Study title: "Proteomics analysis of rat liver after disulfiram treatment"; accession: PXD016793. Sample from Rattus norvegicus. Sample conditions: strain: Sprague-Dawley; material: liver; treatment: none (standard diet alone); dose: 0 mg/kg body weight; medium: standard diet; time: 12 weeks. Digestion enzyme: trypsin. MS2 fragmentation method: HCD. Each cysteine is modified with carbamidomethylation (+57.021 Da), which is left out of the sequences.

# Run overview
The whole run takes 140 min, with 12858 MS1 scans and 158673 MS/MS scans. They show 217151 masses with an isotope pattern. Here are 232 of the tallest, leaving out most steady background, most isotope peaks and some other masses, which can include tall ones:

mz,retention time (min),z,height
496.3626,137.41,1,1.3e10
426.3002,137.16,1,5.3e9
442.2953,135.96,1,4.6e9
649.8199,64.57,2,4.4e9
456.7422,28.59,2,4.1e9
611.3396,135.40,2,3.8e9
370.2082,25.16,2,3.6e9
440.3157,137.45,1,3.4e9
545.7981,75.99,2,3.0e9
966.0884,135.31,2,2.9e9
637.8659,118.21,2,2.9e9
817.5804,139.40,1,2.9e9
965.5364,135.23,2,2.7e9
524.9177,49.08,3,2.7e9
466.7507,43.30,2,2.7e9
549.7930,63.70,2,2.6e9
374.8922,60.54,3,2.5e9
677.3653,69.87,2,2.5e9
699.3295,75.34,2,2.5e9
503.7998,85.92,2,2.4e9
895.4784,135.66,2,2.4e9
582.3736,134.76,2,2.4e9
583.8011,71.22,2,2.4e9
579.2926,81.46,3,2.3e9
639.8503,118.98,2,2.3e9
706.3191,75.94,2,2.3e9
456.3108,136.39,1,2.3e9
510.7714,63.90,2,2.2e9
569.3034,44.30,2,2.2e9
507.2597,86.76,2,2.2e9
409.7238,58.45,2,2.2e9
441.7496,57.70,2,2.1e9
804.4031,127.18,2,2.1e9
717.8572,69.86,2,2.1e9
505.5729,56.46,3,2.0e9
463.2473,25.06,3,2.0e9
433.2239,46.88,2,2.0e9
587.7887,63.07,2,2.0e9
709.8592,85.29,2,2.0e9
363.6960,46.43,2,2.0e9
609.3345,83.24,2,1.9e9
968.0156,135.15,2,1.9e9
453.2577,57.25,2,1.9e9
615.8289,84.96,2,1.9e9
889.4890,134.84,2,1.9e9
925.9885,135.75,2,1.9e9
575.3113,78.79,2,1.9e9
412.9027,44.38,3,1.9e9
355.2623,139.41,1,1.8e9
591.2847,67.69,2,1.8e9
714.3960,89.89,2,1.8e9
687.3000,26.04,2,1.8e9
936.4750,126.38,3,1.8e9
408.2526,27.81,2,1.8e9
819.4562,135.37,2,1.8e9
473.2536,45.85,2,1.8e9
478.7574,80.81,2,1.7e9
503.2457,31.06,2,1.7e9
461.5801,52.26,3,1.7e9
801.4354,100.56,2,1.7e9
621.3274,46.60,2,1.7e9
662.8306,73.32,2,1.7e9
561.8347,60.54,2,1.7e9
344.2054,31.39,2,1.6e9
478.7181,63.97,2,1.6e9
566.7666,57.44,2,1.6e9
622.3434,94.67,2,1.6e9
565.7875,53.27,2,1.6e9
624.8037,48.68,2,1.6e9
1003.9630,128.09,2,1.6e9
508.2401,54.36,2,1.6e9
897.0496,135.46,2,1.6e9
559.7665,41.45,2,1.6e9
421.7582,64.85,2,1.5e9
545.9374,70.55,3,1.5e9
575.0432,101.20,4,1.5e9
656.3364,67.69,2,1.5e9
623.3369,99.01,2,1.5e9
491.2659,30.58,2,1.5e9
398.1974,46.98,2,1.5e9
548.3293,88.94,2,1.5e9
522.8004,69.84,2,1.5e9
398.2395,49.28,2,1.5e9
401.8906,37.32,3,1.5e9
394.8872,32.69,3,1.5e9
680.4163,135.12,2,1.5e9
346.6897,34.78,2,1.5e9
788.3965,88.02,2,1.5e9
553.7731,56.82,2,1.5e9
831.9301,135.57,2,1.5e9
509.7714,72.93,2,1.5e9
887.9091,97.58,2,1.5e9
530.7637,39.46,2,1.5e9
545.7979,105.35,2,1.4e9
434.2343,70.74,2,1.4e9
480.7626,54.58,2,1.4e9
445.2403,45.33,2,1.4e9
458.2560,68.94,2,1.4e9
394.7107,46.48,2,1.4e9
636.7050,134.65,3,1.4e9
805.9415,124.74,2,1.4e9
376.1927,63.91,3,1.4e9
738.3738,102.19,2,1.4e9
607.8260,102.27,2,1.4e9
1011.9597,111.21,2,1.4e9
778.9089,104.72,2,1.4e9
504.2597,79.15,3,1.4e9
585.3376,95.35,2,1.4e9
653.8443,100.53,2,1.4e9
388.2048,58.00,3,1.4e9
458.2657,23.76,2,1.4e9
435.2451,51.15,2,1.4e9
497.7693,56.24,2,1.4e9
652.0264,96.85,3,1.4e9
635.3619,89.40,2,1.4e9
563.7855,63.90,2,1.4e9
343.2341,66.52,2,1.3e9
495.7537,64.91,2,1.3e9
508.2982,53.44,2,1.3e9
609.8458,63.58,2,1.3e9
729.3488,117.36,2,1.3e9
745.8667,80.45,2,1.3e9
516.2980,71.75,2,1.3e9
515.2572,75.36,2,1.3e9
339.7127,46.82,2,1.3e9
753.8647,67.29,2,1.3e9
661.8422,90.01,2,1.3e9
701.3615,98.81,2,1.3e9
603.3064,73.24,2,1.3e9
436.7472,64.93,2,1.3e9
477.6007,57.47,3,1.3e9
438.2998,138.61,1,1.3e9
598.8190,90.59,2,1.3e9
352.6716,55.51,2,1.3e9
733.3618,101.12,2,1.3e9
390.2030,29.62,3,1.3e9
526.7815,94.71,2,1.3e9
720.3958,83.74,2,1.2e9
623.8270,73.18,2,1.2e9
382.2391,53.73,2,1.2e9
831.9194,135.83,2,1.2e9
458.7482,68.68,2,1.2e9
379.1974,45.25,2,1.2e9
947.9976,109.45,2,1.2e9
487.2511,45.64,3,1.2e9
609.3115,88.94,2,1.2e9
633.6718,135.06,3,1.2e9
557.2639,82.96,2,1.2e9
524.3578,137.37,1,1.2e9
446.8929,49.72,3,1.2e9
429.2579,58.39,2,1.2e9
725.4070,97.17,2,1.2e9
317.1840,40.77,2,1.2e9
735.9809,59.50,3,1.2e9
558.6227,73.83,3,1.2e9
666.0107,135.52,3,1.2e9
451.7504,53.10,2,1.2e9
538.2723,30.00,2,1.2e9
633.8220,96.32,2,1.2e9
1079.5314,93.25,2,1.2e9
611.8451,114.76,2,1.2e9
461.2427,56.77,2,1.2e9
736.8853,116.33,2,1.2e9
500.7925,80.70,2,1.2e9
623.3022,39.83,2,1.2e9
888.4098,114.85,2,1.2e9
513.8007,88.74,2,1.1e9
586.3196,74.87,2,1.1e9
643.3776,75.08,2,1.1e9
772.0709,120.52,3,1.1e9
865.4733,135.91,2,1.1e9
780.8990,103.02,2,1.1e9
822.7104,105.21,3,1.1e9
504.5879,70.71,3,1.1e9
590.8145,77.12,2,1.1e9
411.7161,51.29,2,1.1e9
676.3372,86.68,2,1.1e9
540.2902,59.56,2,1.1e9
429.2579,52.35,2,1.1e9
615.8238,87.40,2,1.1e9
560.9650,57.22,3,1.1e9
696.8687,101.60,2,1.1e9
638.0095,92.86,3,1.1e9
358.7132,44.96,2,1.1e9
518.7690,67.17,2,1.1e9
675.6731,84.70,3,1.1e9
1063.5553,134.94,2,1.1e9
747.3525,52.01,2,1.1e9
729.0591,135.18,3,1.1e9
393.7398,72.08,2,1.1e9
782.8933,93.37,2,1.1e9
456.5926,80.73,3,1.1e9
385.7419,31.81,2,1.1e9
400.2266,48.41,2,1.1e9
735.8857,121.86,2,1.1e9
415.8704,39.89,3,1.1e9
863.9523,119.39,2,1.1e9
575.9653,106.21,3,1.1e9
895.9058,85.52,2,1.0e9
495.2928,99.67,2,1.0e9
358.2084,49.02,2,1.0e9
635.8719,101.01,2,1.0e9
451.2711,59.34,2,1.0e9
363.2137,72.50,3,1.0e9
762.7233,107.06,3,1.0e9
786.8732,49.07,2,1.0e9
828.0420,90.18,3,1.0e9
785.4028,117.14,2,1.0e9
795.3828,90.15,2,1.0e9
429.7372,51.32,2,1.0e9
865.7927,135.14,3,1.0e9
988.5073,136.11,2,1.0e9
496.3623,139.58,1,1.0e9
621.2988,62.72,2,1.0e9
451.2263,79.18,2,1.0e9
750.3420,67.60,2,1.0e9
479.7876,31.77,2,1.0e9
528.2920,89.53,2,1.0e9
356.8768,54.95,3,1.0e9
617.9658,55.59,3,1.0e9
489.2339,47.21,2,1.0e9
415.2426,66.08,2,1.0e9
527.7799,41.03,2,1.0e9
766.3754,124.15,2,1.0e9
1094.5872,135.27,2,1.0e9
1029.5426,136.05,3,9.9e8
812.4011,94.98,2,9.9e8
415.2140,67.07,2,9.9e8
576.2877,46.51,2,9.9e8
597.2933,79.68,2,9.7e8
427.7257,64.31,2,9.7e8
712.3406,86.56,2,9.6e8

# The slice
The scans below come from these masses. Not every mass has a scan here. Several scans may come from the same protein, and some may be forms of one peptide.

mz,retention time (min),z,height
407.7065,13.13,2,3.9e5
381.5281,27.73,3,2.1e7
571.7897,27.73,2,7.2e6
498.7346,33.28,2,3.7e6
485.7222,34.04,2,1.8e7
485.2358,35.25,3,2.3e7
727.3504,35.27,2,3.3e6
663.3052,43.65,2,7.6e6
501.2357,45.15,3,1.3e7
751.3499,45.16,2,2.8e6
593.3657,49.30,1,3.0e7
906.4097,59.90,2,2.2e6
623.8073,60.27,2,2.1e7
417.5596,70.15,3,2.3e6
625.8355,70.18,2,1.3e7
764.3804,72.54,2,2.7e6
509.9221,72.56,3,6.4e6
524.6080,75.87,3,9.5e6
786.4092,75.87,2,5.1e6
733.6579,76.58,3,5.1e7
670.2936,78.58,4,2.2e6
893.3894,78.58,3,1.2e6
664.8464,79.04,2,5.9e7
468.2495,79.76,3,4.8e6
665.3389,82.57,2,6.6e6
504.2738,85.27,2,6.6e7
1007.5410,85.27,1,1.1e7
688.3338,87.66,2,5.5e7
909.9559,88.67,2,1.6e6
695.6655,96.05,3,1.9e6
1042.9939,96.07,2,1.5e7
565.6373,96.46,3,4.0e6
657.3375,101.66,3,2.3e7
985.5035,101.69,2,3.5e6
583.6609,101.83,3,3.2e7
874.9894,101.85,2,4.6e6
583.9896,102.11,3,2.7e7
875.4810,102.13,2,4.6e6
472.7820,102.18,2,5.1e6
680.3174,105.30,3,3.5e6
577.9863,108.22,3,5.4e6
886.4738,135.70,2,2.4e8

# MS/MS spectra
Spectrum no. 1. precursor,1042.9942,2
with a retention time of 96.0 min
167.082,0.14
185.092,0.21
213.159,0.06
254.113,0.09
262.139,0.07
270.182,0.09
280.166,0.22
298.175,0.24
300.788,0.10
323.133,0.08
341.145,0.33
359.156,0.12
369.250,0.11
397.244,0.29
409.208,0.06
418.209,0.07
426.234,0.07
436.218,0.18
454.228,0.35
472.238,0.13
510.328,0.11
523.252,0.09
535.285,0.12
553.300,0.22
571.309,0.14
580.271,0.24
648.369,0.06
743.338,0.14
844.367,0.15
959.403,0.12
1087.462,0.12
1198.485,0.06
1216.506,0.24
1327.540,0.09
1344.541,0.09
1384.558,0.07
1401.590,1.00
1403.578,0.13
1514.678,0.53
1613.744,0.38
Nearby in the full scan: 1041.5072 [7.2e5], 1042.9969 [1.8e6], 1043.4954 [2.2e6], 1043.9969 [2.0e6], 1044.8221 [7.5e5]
Interpreted peaks: 167.082: int. SP-18, 185.092: int. SP, 213.159: int. IV, 254.113: b3-18, 262.139: y2, 270.182: int. VLG, 280.166: int. PSI-18, 298.175: int. PSI, 341.145: b4-18, 359.156: b4, 397.244: int. PSIV, 409.208: y3, 454.228: b5-18, 472.238: b5, 510.328: int. PSIVL, 523.252: y5, 553.300: b6-18, 571.309: b6, 580.271: y6, 743.338: y7, 959.403: y9, 1087.462: y10, 1198.485: y11-18, 1216.506: y11, 1327.540: y12-17, 1384.558: y13-17, 1401.590: y13, 1514.678: y14, 1613.744: y15
Putative peptide: SSPSIVLGQEQDTYGGGFDK
Estimated probability: 98%

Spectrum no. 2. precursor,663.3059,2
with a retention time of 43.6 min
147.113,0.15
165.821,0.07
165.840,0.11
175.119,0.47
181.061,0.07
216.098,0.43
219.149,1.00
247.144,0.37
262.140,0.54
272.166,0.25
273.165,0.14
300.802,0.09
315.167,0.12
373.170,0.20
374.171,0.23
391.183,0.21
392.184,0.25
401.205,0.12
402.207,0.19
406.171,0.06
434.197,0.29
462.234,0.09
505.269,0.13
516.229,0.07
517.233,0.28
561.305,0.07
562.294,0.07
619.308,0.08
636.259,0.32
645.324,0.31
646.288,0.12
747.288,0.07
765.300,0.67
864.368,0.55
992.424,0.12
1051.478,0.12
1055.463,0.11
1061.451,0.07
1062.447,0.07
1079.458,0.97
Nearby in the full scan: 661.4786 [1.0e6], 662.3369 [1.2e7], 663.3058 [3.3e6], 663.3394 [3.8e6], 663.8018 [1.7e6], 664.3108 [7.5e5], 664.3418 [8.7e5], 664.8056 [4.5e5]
Interpreted peaks: 175.119: y1, 216.098: int. SQ, 219.149: a2, 247.144: b2, 315.167: int. VSQ, 434.197: y4, 462.234: b4, 561.305: b5, 636.259: y6, 747.288: y7-18, 765.300: y7, 864.368: y8, 992.424: y9, 1061.451: y10-18, 1062.447: y10-18 isotope, 1079.458: y10
Putative peptide: FVSQVESDSGDR
Estimated probability: 90%

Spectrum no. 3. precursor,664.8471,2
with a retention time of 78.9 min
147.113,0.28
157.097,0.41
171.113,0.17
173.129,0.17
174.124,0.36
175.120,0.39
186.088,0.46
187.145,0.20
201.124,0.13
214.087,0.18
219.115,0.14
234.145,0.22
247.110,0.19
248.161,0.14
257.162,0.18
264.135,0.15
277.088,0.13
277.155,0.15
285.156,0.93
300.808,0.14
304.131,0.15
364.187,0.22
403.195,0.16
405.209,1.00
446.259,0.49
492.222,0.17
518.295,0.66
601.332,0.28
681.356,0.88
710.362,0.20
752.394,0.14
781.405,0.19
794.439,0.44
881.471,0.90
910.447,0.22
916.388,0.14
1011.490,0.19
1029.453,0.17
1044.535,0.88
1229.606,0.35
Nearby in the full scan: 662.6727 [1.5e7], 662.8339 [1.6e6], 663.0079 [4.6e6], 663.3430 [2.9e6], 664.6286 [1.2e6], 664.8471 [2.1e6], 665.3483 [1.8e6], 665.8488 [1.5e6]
Interpreted peaks: 147.113: y1, 157.097: b2, 171.113: int. IG, 173.129: int. SL-28, 186.088: int. GQ, 201.124: int. SL, 234.145: y2, 257.162: a3, 277.155: int. LY, 285.156: b3, 364.187: int. YSL, 405.209: y4, 518.295: y5, 681.356: y6, 794.439: y7, 881.471: y8, 1044.535: y9, 1229.606: y11
Putative peptide: VGQYSLYIGNSK
Estimated probability: 99%

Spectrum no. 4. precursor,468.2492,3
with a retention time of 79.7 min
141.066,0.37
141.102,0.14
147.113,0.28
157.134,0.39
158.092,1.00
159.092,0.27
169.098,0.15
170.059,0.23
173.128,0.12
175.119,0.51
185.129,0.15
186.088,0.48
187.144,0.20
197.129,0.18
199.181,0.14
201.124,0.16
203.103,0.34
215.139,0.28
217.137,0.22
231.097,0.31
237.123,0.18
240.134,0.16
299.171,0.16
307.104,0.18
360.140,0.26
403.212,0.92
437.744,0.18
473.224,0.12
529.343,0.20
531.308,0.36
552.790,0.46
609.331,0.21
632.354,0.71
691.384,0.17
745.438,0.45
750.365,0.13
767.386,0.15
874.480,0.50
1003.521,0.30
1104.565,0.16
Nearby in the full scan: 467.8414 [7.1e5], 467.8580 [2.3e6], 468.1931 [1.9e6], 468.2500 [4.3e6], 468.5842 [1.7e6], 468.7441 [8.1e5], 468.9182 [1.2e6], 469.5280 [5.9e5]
Interpreted peaks: 157.134: int. AL-28, 158.092: a2, 175.119: y1, 185.129: int. AL, 186.088: b2, 187.144: int. LT-28, 197.129: int. LT-18, 203.103: int. TE-28, 215.139: int. LT, 231.097: int. TE, 299.171: b3, 360.140: int. TEE, 403.212: y3, 437.744: y7^2, 473.224: int. LTEE, 531.308: y4, 552.790: y9^2, 609.331: y10^2, 632.354: y5, 745.438: y6, 874.480: y7, 1003.521: y8, 1104.565: y9
Putative peptide: NALTEELTKPMR
Estimated probability: 99%

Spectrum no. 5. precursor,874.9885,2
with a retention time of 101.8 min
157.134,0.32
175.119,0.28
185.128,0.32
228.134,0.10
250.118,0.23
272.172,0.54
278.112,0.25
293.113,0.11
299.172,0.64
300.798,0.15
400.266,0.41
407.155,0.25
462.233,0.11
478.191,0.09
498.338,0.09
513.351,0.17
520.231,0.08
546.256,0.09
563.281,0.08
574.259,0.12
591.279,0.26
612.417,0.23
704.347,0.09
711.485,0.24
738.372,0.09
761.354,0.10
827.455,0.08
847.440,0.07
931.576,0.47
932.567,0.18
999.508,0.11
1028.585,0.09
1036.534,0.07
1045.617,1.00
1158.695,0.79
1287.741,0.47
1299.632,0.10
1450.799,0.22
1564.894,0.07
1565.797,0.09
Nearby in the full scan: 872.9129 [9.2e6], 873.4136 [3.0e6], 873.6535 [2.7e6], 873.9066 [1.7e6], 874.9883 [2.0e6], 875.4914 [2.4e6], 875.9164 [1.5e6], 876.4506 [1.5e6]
Interpreted peaks: 157.134: a2, 175.119: y1, 185.128: b2, 228.134: int. LN, 250.118: int. NY-28, 272.172: y2, 278.112: int. NY, 293.113: int. YE, 299.172: b3, 400.266: y3, 407.155: int. NYE, 462.233: b4, 513.351: y4, 563.281: a5, 574.259: b5-17, 591.279: b5, 612.417: y5, 711.485: y6, 931.576: y8, 1028.585: y9-17, 1045.617: y9, 1158.695: y10, 1287.741: y11, 1450.799: y12
Putative peptide: ALNYEINGYVVIKPR
Estimated probability: 99%

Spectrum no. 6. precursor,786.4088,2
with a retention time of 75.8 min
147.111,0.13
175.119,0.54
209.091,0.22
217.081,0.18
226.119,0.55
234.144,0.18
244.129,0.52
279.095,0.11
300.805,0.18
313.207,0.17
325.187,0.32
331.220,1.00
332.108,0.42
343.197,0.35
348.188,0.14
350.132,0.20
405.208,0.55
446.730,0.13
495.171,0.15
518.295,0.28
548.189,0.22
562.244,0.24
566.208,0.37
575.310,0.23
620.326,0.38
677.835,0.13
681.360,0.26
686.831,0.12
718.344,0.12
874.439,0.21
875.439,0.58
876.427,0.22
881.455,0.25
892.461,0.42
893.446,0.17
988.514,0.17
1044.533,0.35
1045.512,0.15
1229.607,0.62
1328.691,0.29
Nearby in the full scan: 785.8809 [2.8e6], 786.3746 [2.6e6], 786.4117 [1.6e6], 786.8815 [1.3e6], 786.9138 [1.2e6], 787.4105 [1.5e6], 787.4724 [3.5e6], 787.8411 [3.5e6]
Against scan 3, this peptide measures about 243.12 Da heavier. Recurring here: that scan's y1, y2, y4, y5, y6, y9 and y11.
Interpreted peaks: 147.111: y1, 226.119: b2-18, 234.144: y2, 244.129: b2, 325.187: b3-18, 343.197: b3, 348.188: y3, 405.208: y4, 518.295: y5, 575.310: b10-18^2, 681.360: y6, 874.439: b8-17, 1044.533: y9, 1229.607: y11, 1328.691: y12
Putative peptide: DKVGQYSLYIGNSK
Estimated probability: 99%
Another precursor seems to contribute: SEDYALPSYVDRR (2+), giving 175.119: y1, 217.081: b2, 331.220: y2, 332.108: b3, 495.171: b4, 566.208: b5, 892.461: y7

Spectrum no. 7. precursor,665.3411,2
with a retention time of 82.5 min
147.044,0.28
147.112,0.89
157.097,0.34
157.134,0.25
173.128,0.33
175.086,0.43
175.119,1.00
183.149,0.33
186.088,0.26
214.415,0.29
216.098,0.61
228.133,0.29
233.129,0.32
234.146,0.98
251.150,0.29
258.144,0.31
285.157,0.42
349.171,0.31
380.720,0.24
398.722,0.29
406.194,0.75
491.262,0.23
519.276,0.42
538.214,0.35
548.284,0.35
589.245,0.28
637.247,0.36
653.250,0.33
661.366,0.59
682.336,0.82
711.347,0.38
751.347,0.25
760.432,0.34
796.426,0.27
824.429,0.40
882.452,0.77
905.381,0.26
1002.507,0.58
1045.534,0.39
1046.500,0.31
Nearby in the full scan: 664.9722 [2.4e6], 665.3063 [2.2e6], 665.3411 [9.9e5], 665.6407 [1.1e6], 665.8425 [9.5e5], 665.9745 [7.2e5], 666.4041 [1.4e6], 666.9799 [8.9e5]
Relative to scan 3, the neutral mass is about 0.99 Da heavier. Shared peaks include scan 3's b2, b3, y1 and y2. Shifted by that mass: scan 3's y4 to 406.194, y5 to 519.276, y6 to 682.336, y8 to 882.452, y9 to 1045.534.
Interpreted peaks: 147.112: y1, 157.097: b2, 234.146: y2, 285.157: b3, 349.171: y3, 406.194: y4, 519.276: y5, 682.336: y6, 882.452: y8, 1045.534: y9
Putative peptide: VGQYSLYIGN[Deamidated]SK
Estimated probability: 99%

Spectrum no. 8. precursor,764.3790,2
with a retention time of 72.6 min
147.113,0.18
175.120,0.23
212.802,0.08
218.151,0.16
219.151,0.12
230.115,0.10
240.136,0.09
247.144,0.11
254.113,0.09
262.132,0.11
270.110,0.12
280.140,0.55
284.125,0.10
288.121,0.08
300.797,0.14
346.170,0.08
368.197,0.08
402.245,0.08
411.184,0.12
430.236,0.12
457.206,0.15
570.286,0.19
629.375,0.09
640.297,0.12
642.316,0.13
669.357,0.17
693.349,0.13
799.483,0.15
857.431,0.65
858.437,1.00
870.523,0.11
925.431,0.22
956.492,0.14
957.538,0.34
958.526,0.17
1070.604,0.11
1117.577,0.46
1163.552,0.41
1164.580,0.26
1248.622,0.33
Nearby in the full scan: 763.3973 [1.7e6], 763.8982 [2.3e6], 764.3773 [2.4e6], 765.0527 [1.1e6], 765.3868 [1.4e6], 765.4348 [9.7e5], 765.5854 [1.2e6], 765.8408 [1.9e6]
Interpreted peaks: 175.120: y1, 262.132: b3-18, 280.140: b3, 402.245: y3, 411.184: b4, 629.375: y6, 693.349: y13^2, 799.483: y8, 870.523: y9, 957.538: y10, 1117.577: y11, 1248.622: y12
Putative peptide: AAHMCSAGLAGVINR
Estimated probability: 99%

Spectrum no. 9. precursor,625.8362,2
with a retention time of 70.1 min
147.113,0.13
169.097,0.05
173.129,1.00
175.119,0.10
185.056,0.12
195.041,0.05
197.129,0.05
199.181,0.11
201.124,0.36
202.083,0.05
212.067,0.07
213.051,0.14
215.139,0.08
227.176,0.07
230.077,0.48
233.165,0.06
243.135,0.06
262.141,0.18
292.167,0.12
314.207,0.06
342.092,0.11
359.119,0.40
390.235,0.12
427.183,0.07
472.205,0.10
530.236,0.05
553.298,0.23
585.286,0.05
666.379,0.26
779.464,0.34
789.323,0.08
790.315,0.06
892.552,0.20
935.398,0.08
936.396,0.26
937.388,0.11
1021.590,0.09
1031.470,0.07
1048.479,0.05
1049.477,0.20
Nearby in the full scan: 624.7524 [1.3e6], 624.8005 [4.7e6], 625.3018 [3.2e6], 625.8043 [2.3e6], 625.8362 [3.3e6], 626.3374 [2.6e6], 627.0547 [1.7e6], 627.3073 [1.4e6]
Interpreted peaks: 147.113: y1, 199.181: int. LL-28, 202.083: a2, 212.067: b2-18, 213.051: b2-17, 215.139: int. EL-28, 227.176: int. LL, 230.077: b2, 243.135: int. EL, 262.141: y2, 292.167: int. YK, 342.092: b3-17, 359.119: b3, 390.235: y3, 472.205: b4, 553.298: y4, 585.286: b5, 666.379: y5, 779.464: y6, 892.552: y7, 1021.590: y8
Putative peptide: DNELLIYKDK
Estimated probability: 99%
Another precursor seems to contribute: SIIFEEHMDK (2+), giving 201.124: b2, 314.207: b3, 530.236: y4, 935.398: y7, 1048.479: y8

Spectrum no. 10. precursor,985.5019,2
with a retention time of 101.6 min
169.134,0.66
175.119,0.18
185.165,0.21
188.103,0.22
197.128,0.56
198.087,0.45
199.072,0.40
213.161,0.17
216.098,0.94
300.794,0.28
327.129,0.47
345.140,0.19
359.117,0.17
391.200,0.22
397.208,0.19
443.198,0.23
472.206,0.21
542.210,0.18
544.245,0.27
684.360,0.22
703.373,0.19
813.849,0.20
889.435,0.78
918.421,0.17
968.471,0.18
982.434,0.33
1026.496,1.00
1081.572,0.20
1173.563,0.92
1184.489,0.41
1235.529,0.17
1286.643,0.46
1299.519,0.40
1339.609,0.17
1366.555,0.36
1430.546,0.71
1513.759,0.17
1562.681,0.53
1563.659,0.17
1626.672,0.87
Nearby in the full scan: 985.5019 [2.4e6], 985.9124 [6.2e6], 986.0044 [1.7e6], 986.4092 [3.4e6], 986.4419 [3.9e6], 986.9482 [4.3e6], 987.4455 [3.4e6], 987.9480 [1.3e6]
Interpreted peaks: 175.119: y1, 185.165: a2, 213.161: b2, 359.117: int. DEN, 472.206: int. DENL, 684.360: b6, 703.373: y6, 889.435: y8, 1026.496: y9, 1081.572: b9, 1173.563: y10, 1286.643: y11, 1513.759: y13
Putative peptide: LVDENLLFHGEASEQLR
Estimated probability: 99%
Another precursor seems to contribute: NTEPVMDSDGSFFM[Oxidation]YSK (2+), giving 216.098: b2, 345.140: b3, 397.208: y3, 544.245: y4, 982.434: y8, 1184.489: y10, 1299.519: y11, 1626.672: y14

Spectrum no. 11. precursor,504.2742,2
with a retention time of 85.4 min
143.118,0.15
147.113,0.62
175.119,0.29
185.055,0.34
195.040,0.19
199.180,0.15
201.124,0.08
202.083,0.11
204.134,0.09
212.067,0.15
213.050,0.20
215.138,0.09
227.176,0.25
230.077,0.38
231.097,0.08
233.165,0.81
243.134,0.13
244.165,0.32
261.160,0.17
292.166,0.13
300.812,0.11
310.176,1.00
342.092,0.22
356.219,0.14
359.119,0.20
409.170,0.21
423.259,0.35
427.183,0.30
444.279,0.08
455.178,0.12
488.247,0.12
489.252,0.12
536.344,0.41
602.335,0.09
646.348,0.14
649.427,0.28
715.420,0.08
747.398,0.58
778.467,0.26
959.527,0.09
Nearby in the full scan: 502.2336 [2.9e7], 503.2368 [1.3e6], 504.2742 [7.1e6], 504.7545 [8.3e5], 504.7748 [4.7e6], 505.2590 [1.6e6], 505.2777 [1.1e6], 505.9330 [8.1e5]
Relative to scan 9, the neutral mass is about 243.12 Da lighter. The peaks in common include that scan's b2, b3 and y1. Shifted by that mass: scan 9's y4 to 310.176 (y2 here), y5 to 423.259 (y3 here), y6 to 536.344 (y4 here), y7 to 649.427 (y5 here), y8 to 778.467 (y6 here).
Interpreted peaks: 147.113: y1, 199.180: int. LL-28, 202.083: a2, 212.067: b2-18, 213.050: b2-17, 215.138: int. EL-28, 227.176: int. LL, 230.077: b2, 243.134: int. EL, 292.166: y2-18, 310.176: y2, 342.092: b3-17, 356.219: int. ELL, 359.119: b3, 423.259: y3, 455.178: b4-17, 536.344: y4, 649.427: y5, 778.467: y6
Putative peptide: DNELLIYK
Estimated probability: 99%

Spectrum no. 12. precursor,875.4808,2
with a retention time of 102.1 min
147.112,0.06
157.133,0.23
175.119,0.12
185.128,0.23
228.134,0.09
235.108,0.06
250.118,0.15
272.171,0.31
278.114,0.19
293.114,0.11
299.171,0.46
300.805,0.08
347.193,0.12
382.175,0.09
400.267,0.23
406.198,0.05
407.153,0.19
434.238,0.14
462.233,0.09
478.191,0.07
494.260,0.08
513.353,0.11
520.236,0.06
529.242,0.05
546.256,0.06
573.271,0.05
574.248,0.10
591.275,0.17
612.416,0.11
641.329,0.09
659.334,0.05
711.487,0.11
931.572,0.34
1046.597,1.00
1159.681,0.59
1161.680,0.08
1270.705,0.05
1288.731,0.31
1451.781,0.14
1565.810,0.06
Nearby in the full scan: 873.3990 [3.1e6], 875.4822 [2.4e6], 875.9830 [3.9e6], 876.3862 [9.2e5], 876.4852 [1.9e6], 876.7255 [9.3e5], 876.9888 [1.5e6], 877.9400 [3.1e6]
Relative to scan 5, the neutral mass is about 0.98 Da heavier. Recurring here: scan 5's b5, y1, y2, y3, y4, y5, y6 and y8. Shifted by that mass: that scan's y9 to 1046.597, y10 to 1159.681, y11 to 1288.731, y12 to 1451.781.
Interpreted peaks: 157.133: a2, 175.119: y1, 185.128: b2, 228.134: int. LN, 250.118: int. NY-28, 272.171: y2, 278.114: int. NY, 293.114: int. YE, 299.171: b3, 400.267: y3, 406.198: int. YEI, 407.153: int. NYE, 434.238: a4, 462.233: b4, 513.353: y4, 520.236: int. LNYE, 573.271: b5-18, 574.248: b5-17, 591.275: b5, 612.416: y5, 711.487: y6, 931.572: y8, 1046.597: y9, 1159.681: y10, 1270.705: y11-18, 1288.731: y11, 1451.781: y12
Putative peptide: ALNYEIN[Deamidated]GYVVIKPR
Estimated probability: 99%

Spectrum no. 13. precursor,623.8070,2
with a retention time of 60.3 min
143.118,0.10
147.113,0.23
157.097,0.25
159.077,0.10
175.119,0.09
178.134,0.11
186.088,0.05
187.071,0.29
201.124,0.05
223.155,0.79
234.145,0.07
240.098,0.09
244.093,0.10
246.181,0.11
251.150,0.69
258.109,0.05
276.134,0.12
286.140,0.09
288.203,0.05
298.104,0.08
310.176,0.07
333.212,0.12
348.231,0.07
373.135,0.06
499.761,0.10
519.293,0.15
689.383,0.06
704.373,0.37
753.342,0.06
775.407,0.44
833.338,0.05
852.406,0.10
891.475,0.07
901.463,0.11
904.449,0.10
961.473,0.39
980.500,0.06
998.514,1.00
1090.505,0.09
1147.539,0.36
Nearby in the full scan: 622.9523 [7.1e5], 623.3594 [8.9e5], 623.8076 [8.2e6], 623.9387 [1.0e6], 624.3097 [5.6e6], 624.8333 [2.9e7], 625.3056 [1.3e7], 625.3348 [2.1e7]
Interpreted peaks: 147.113: y1, 157.097: b2, 240.098: int. GEA-18, 244.093: int. GEG, 246.181: y2, 258.109: int. GEA, 286.140: b3, 333.212: y3, 373.135: int. GEGE, 519.293: y4, 704.373: y6, 775.407: y7, 904.449: y8, 961.473: y9, 1090.505: y10, 1147.539: y11
Putative peptide: VGEGEAGQWSVK
Estimated probability: 99%

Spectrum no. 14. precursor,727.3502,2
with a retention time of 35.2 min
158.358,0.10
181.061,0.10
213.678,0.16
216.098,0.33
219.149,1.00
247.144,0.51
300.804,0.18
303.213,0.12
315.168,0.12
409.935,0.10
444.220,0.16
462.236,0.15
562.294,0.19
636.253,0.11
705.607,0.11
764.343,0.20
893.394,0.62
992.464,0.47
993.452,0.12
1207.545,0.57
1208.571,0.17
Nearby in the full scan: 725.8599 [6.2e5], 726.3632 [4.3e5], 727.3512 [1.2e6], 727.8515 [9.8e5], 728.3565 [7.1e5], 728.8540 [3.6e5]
Against scan 2, the neutral mass is about 128.09 Da heavier. The peaks in common include that scan's b2 and b4. Shifted by that mass: scan 2's y1 to 303.213 (y2 here), y4 to 562.294 (y5 here), y7 to 893.394 (y8 here), y8 to 992.464 (y9 here), y10 to 1207.545 (y11 here).
Interpreted peaks: 216.098: int. SQ, 219.149: a2, 247.144: b2, 303.213: y2, 315.168: int. VSQ, 444.220: b4-18, 462.236: b4, 562.294: y5, 893.394: y8, 992.464: y9, 1207.545: y11
Putative peptide: FVSQVESDSGDRK
Estimated probability: 99%

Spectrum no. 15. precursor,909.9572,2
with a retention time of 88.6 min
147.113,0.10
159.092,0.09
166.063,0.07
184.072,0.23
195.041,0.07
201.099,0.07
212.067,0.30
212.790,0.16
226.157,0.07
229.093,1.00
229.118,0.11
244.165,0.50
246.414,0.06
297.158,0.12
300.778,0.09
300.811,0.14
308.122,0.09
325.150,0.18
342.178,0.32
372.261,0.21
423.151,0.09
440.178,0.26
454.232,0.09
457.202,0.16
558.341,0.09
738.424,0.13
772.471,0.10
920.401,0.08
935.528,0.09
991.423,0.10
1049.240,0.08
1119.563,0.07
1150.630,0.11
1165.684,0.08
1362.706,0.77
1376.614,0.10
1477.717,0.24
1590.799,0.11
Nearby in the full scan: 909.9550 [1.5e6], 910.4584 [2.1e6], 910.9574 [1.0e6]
Interpreted peaks: 147.113: y1, 159.092: Imm-W, 201.099: a2, 212.067: b2-17, 226.157: y2-18, 229.093: b2, 229.118: int. LD, 244.165: y2, 325.150: b3-17, 342.178: b3, 372.261: y3, 440.178: b4-17, 457.202: b4, 558.341: y4, 772.471: y6, 935.528: y7, 1150.630: y9, 1362.706: y11, 1477.717: y12, 1590.799: y13
Putative peptide: NNLDPDSQYTLWKPK
Estimated probability: 99%

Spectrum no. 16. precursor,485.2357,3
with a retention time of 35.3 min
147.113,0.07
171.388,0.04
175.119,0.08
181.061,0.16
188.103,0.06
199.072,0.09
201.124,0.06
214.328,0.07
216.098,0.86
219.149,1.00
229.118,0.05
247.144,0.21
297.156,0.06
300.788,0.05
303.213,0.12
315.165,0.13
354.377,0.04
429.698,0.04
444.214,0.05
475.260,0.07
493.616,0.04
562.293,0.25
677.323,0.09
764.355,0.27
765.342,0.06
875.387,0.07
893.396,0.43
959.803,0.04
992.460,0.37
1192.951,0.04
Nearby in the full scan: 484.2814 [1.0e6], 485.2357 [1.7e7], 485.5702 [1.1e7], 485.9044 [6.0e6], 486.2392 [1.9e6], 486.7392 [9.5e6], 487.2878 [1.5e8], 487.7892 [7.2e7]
Same neutral mass as scan 14, at another charge and at about the same time. Shared peaks include scan 14's b2, y2, y5, y8 and y9.
Interpreted peaks: 147.113: y1, 188.103: int. SQ-28, 201.124: int. VE-28, 216.098: int. SQ, 219.149: a2, 229.118: int. VE, 247.144: b2, 297.156: int. VSQ-18, 303.213: y2, 315.165: int. VSQ, 475.260: y4, 562.293: y5, 677.323: y6, 764.355: y7, 875.387: b8-17, 893.396: y8, 992.460: y9
Putative peptide: FVSQVESDSGDRK
Estimated probability: 99%

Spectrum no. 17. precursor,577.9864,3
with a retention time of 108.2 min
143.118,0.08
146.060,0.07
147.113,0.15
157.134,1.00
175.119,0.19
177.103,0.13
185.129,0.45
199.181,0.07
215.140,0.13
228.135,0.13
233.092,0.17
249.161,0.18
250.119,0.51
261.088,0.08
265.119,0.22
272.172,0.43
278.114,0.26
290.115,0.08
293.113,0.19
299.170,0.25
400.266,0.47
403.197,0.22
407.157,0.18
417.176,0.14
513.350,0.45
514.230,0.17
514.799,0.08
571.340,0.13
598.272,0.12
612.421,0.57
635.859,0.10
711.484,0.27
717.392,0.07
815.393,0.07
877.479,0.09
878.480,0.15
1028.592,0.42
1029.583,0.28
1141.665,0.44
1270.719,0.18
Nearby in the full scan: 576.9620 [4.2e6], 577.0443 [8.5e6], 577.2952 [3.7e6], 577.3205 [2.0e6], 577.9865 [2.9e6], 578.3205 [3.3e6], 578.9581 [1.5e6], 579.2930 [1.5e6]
Against scan 5, this peptide measures about 17.03 Da lighter. Shared peaks include that scan's b2, b3, y1, y2, y3, y4, y5 and y6. Shifted by that mass: scan 5's y9 to 1028.592, y10 to 1141.665, y11 to 1270.719.
Interpreted peaks: 157.134: a2, 175.119: y1, 185.129: b2, 228.135: int. LN, 250.119: int. NY-28, 265.119: int. YE-28, 272.172: y2, 278.114: int. NY, 293.113: int. YE, 299.170: b3, 400.266: y3, 407.157: int. NYE, 417.176: int. N[Ammonia-loss]GYV, 513.350: y4, 514.799: y9^2, 571.340: y10^2, 612.421: y5, 635.859: y11^2, 711.484: y6, 717.392: y12^2, 1028.592: y9, 1141.665: y10, 1270.719: y11
Putative peptide: ALNYEIN[Ammonia-loss]GYVVIKPR
Estimated probability: 70%
Other candidates: something else (30%)

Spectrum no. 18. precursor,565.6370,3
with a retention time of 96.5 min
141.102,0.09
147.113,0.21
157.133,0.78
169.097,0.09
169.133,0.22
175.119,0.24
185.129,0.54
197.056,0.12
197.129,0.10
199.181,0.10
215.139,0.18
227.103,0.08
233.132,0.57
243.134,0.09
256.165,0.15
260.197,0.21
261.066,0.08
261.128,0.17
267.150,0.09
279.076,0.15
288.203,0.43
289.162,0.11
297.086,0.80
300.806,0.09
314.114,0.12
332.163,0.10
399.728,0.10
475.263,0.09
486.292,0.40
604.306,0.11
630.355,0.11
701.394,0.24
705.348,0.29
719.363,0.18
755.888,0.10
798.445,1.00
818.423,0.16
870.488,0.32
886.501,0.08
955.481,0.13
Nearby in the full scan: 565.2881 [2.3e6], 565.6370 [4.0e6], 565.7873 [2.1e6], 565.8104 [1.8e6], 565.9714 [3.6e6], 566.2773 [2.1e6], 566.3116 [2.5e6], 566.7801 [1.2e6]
Interpreted peaks: 147.113: y1, 157.133: a2, 185.129: b2, 256.165: b3, 260.197: y2, 719.363: y6, 755.888: y13^2, 818.423: y7, 955.481: y8
Putative peptide: ALALLEEHVTDENLK
Estimated probability: 99%

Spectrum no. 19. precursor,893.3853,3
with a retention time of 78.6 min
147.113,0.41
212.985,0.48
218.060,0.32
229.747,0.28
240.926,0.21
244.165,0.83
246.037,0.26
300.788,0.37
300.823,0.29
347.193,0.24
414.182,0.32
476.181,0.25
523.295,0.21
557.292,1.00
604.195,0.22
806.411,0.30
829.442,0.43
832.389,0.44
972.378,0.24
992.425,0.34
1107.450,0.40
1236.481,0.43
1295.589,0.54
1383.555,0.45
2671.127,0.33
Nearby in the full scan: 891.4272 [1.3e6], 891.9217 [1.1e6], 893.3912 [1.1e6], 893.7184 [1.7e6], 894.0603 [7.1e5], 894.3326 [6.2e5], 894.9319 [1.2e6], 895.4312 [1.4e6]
Interpreted peaks: 147.113: y1, 218.060: int. CG, 244.165: y2, 557.292: y5, 832.389: y8, 992.425: y9, 1107.450: y10, 1236.481: y11, 1295.589: b11, 1383.555: y12
Putative peptide: YKDSAQKDDMIFEDCGSMPSEPK
Estimated probability: 90%

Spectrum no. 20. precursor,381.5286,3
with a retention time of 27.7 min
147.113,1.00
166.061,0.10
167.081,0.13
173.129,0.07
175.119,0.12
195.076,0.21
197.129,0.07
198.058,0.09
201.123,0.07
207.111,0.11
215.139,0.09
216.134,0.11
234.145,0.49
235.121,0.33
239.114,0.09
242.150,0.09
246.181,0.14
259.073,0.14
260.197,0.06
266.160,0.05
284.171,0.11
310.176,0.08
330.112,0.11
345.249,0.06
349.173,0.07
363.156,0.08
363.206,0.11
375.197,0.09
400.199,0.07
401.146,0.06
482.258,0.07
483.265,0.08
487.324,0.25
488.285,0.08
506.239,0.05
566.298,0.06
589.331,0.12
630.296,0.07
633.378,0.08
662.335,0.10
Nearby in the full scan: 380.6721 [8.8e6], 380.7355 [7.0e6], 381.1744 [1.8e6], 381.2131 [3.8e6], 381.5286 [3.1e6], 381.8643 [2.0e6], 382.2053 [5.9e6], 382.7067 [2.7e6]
Interpreted peaks: 147.113: y1, 215.139: a2, 246.181: y2, 400.199: y7^2, 506.239: y9-18^2, 662.335: y6
Putative peptide: LETHEEASVK
Estimated probability: 90%

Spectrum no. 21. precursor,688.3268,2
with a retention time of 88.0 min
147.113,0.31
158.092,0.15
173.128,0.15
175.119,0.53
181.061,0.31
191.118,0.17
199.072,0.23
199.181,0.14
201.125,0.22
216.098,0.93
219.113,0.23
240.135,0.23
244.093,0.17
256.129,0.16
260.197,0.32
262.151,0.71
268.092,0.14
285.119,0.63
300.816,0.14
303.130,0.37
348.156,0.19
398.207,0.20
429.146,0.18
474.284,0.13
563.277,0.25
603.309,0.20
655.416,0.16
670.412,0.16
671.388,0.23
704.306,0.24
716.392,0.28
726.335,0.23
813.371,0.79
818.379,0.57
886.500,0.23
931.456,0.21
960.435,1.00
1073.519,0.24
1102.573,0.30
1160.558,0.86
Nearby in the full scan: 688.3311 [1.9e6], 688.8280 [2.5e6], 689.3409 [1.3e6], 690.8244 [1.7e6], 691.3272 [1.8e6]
Interpreted peaks: 158.092: y1-17, 175.119: y1, 199.072: b2-17, 216.098: b2, 262.151: y2, 285.119: b3-18, 303.130: b3, 398.207: b4-18, 563.277: b5, 726.335: y6, 813.371: b7, 960.435: y8, 1073.519: y9, 1160.558: y10
Putative peptide: SQSLFSYSVN[Deamidated]SR
Estimated probability: 98%

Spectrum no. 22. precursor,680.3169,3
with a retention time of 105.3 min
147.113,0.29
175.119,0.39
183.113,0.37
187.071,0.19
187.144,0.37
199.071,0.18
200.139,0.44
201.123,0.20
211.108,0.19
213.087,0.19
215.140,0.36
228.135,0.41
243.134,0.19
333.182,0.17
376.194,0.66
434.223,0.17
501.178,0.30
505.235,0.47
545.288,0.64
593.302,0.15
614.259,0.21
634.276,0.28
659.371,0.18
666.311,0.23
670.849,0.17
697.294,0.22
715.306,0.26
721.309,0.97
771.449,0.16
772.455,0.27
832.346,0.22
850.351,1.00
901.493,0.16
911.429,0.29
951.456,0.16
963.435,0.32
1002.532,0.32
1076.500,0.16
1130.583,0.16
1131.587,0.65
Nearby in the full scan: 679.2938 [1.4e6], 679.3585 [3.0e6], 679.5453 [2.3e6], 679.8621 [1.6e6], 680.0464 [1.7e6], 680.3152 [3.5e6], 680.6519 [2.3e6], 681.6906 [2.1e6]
Interpreted peaks: 175.119: y1, 187.071: int. EG, 187.144: a2, 215.140: b2, 243.134: int. EI, 376.194: y4, 501.178: int. PNCE, 505.235: y5, 614.259: int. PNCEI, 634.276: y6, 697.294: b6-18, 715.306: b6, 721.309: y7, 832.346: y8-18, 850.351: y8, 911.429: b8-18, 963.435: y9, 1076.500: b9
Putative peptide: LTPNCEITFIESEEGSGR
Estimated probability: 99%

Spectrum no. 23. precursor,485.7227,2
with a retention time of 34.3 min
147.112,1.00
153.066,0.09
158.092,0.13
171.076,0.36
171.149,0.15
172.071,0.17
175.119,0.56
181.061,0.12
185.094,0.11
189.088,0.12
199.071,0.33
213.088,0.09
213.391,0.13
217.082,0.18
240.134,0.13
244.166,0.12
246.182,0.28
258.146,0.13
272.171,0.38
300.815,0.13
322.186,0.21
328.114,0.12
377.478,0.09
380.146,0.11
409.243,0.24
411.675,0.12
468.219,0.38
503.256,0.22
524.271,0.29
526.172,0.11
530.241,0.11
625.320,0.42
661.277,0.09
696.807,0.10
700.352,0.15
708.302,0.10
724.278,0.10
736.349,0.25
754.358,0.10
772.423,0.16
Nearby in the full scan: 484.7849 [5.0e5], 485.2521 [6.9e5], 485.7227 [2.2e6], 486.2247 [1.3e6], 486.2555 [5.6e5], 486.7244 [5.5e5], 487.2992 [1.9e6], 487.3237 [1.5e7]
Interpreted peaks: 147.112: y1, 189.088: a2, 199.071: b2-18, 217.082: b2, 246.182: y2, 328.114: b3-18, 380.146: int. TDY, 409.243: y3, 524.271: y4, 625.320: y5, 736.349: y6-18, 754.358: y6
Putative peptide: ESETDYVK
Estimated probability: 99%

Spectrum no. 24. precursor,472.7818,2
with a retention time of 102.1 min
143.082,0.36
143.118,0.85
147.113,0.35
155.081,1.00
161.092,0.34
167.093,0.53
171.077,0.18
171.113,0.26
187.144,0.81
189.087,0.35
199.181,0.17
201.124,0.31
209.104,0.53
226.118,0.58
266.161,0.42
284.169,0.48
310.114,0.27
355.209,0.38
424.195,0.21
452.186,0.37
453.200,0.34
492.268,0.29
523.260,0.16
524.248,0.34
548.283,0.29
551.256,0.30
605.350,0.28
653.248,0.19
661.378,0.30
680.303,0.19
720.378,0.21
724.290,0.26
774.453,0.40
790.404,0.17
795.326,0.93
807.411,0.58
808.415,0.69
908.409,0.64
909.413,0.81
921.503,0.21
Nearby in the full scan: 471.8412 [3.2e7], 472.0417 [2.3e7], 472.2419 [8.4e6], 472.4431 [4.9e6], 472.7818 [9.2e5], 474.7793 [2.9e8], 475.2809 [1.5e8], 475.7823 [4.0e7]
Interpreted peaks: 143.118: a2, 147.113: y1, 171.113: b2, 548.283: y4, 774.453: y6
Putative peptide: GILLNWTK
Estimated probability: 90%

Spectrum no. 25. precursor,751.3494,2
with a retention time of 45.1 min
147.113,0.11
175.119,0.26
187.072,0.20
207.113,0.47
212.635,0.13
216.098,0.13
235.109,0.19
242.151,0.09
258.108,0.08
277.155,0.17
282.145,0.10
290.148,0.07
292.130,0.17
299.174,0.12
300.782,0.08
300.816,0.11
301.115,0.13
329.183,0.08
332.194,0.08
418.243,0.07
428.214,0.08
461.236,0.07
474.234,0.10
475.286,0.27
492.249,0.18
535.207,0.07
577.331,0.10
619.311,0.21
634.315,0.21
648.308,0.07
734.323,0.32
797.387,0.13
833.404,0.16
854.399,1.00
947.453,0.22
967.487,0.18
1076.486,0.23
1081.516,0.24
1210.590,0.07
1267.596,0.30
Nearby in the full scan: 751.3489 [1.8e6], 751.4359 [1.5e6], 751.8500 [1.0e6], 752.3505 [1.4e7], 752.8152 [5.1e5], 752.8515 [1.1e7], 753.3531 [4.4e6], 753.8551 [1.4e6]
Interpreted peaks: 175.119: y1, 187.072: int. GE, 207.113: a2, 235.109: b2, 290.148: y2, 292.130: b3, 301.115: int. GEN, 418.243: y3, 535.207: b5, 634.315: y5, 648.308: b6, 797.387: y6, 854.399: y7, 967.487: y8, 1081.516: y9, 1210.590: y10, 1267.596: y11
Putative peptide: AYGENIGYSEKDR
Estimated probability: 99%

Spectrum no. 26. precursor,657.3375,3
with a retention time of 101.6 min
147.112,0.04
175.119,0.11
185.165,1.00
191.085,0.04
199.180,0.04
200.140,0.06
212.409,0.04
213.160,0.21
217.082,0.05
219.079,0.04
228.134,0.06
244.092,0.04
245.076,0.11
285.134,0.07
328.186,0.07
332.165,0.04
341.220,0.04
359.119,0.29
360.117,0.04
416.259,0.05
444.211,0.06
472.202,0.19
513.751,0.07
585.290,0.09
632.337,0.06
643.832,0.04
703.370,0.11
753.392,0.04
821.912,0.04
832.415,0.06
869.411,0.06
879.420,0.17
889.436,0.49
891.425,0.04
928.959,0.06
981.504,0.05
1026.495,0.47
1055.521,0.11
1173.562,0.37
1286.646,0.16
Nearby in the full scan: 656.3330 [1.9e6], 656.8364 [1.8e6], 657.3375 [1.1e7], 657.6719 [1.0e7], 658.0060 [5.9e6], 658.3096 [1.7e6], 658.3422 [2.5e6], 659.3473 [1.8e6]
The same neutral mass as scan 10, in a different charge state and at about the same time. The peaks in common include that scan's b2, y1, y6, y8, y9, y10 and y11.
Interpreted peaks: 175.119: y1, 185.165: a2, 200.140: int. NL-28, 213.160: b2, 217.082: int. SE, 228.134: int. NL, 244.092: int. EN, 245.076: int. DE, 285.134: int. FH, 328.186: b3, 341.220: int. NLL, 359.119: int. DEN, 416.259: y3, 472.202: int. DENL, 513.751: y9^2, 632.337: y5, 643.832: y11^2, 703.370: y6, 821.912: y14^2, 832.415: y7, 879.420: y15^2, 889.436: y8, 928.959: y16^2, 1026.495: y9, 1173.562: y10, 1286.646: y11
Putative peptide: LVDENLLFHGEASEQLR
Estimated probability: 99%

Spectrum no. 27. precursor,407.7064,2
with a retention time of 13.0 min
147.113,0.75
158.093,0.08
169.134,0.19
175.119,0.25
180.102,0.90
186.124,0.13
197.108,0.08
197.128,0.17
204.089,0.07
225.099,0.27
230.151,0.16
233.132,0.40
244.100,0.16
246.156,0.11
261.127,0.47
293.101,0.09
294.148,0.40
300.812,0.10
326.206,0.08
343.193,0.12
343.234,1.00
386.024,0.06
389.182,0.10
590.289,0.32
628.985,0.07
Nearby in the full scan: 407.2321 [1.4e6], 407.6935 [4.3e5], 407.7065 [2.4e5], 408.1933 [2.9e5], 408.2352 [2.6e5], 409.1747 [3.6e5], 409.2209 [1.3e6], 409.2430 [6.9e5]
Interpreted peaks: no ion series assigned
Putative peptide: unknown

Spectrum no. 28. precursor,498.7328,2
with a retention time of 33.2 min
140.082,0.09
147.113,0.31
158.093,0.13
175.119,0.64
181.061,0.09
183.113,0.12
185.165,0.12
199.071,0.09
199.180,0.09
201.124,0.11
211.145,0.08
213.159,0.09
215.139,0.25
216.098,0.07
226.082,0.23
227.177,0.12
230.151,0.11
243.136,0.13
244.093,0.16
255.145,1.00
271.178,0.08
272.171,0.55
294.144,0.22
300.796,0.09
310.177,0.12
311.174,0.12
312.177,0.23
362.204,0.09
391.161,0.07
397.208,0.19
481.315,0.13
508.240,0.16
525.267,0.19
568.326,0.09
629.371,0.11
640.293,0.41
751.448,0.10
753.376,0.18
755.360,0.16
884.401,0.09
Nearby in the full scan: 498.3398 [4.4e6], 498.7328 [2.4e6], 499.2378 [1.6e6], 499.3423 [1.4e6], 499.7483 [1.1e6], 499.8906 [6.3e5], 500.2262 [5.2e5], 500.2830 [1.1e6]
Interpreted peaks: 147.113: y1, 216.098: a2, 226.082: b2-18, 244.093: b2, 310.177: y2, 397.208: y3, 508.240: y4-17, 525.267: y4, 640.293: y5, 753.376: y6
Putative peptide: ENIDQSYK
Estimated probability: 90%

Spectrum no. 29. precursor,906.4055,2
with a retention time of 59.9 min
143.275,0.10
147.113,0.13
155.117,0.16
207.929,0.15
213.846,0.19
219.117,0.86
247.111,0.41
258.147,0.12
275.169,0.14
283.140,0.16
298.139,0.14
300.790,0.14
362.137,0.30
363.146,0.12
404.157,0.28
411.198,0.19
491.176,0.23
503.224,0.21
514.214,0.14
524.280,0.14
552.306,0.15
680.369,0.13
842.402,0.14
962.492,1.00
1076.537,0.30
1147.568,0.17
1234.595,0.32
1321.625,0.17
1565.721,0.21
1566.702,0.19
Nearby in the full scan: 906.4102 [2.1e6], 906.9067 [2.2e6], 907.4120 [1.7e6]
Interpreted peaks: 147.113: y1, 219.117: a2, 247.111: b2, 258.147: y2-18, 283.140: int. ANP, 298.139: b3-64, 362.137: b3, 411.198: int. PGQQ, 491.176: b4, 514.214: b5-64, 524.280: int. PGQQL, 552.306: y4, 680.369: y5, 962.492: y8, 1076.537: y9, 1147.568: y10, 1234.595: y11, 1321.625: y12, 1565.721: y14
Putative peptide: M[Oxidation]VDESSANPGQQLYEK
Estimated probability: 90%

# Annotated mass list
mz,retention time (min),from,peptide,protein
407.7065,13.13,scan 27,unknown,-
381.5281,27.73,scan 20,LETHEEASVK,Gck
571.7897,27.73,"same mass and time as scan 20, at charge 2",LETHEEASVK,Gck
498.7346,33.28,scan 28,ENIDQSYK,Dhrs7
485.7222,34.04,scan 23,ESETDYVK,Apcs
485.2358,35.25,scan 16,FVSQVESDSGDRK,Gck
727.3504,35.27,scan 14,FVSQVESDSGDRK,Gck
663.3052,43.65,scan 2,FVSQVESDSGDR,Gck
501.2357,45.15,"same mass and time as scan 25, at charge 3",AYGENIGYSEKDR,Atp1b1
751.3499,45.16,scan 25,AYGENIGYSEKDR,Atp1b1
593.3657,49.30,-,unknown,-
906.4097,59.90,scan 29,M[Oxidation]VDESSANPGQQLYEK,Gck
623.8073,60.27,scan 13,VGEGEAGQWSVK,Gck
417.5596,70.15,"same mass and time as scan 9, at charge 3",DNELLIYKDK,Apcs
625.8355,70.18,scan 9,DNELLIYKDK,Apcs
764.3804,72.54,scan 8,AAHMCSAGLAGVINR,Gck
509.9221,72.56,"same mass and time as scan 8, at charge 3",AAHMCSAGLAGVINR,Gck
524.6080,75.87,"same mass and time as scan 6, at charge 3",DKVGQYSLYIGNSK,Apcs
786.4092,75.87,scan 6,DKVGQYSLYIGNSK,Apcs
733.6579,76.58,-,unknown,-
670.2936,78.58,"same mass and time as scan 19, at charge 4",YKDSAQKDDMIFEDCGSMPSEPK,Atp1b1
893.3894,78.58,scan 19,YKDSAQKDDMIFEDCGSMPSEPK,Atp1b1
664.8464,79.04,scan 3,VGQYSLYIGNSK,Apcs
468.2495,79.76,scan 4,NALTEELTKPMR,Dhrs7
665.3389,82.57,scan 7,VGQYSLYIGN[Deamidated]SK,Apcs
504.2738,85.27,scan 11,DNELLIYK,Apcs
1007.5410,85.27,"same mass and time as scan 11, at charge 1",DNELLIYK,Apcs
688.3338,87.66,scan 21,SQSLFSYSVN[Deamidated]SR,Apcs
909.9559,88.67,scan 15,NNLDPDSQYTLWKPK,Dhrs7
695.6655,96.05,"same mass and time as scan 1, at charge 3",SSPSIVLGQEQDTYGGGFDK,Apcs
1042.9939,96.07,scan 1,SSPSIVLGQEQDTYGGGFDK,Apcs
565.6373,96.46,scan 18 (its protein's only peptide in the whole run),ALALLEEHVTDENLK,Oxld1 (rests on one peptide)
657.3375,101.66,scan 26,LVDENLLFHGEASEQLR,Gck
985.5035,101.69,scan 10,LVDENLLFHGEASEQLR,Gck
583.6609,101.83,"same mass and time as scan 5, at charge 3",ALNYEINGYVVIKPR,Apcs
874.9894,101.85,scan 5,ALNYEINGYVVIKPR,Apcs
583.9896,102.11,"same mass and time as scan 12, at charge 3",ALNYEIN[Deamidated]GYVVIKPR,Apcs
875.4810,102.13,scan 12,ALNYEIN[Deamidated]GYVVIKPR,Apcs
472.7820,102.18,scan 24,GILLNWTK,Gck (or a close relative)
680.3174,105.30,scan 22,LTPNCEITFIESEEGSGR,Gck
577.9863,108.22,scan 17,ALNYEIN[Ammonia-loss]GYVVIKPR (uncertain),"Apcs, if the peptide is right"
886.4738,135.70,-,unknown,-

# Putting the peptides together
- Scans 1, 3, 5, 6, 7, 9, 11, 12, 21 and 23: 8 peptides of Serum amyloid P-component (Apcs, P23680). These scans cover residues 34-41, 66-99, 147-166 and 207-221 of its 228 residues. Scan 17 may belong here too.
- Scans 2, 8, 10, 13, 14, 16, 20, 22, 24, 26 and 29: 9 peptides of Hexokinase-4 (Gck, P17712). These scans cover residues 47-56, 91-102, 162-169, 276-291, 309-325, 334-346, 378-392 and 430-447 of its 465 residues. 1 of the peptides could also come from a close relative.
- Scans 4, 15 and 28: 3 peptides of Dehydrogenase/reductase 7 (Dhrs7, D4A0T8). These scans cover residues 244-263 and 322-336 of its 338 residues.
- Scans 19 and 25: 2 peptides of Sodium/potassium-transporting ATPase subunit beta-1 (Atp1b1, P07340). These scans cover residues 112-134 and 279-291 of its 304 residues.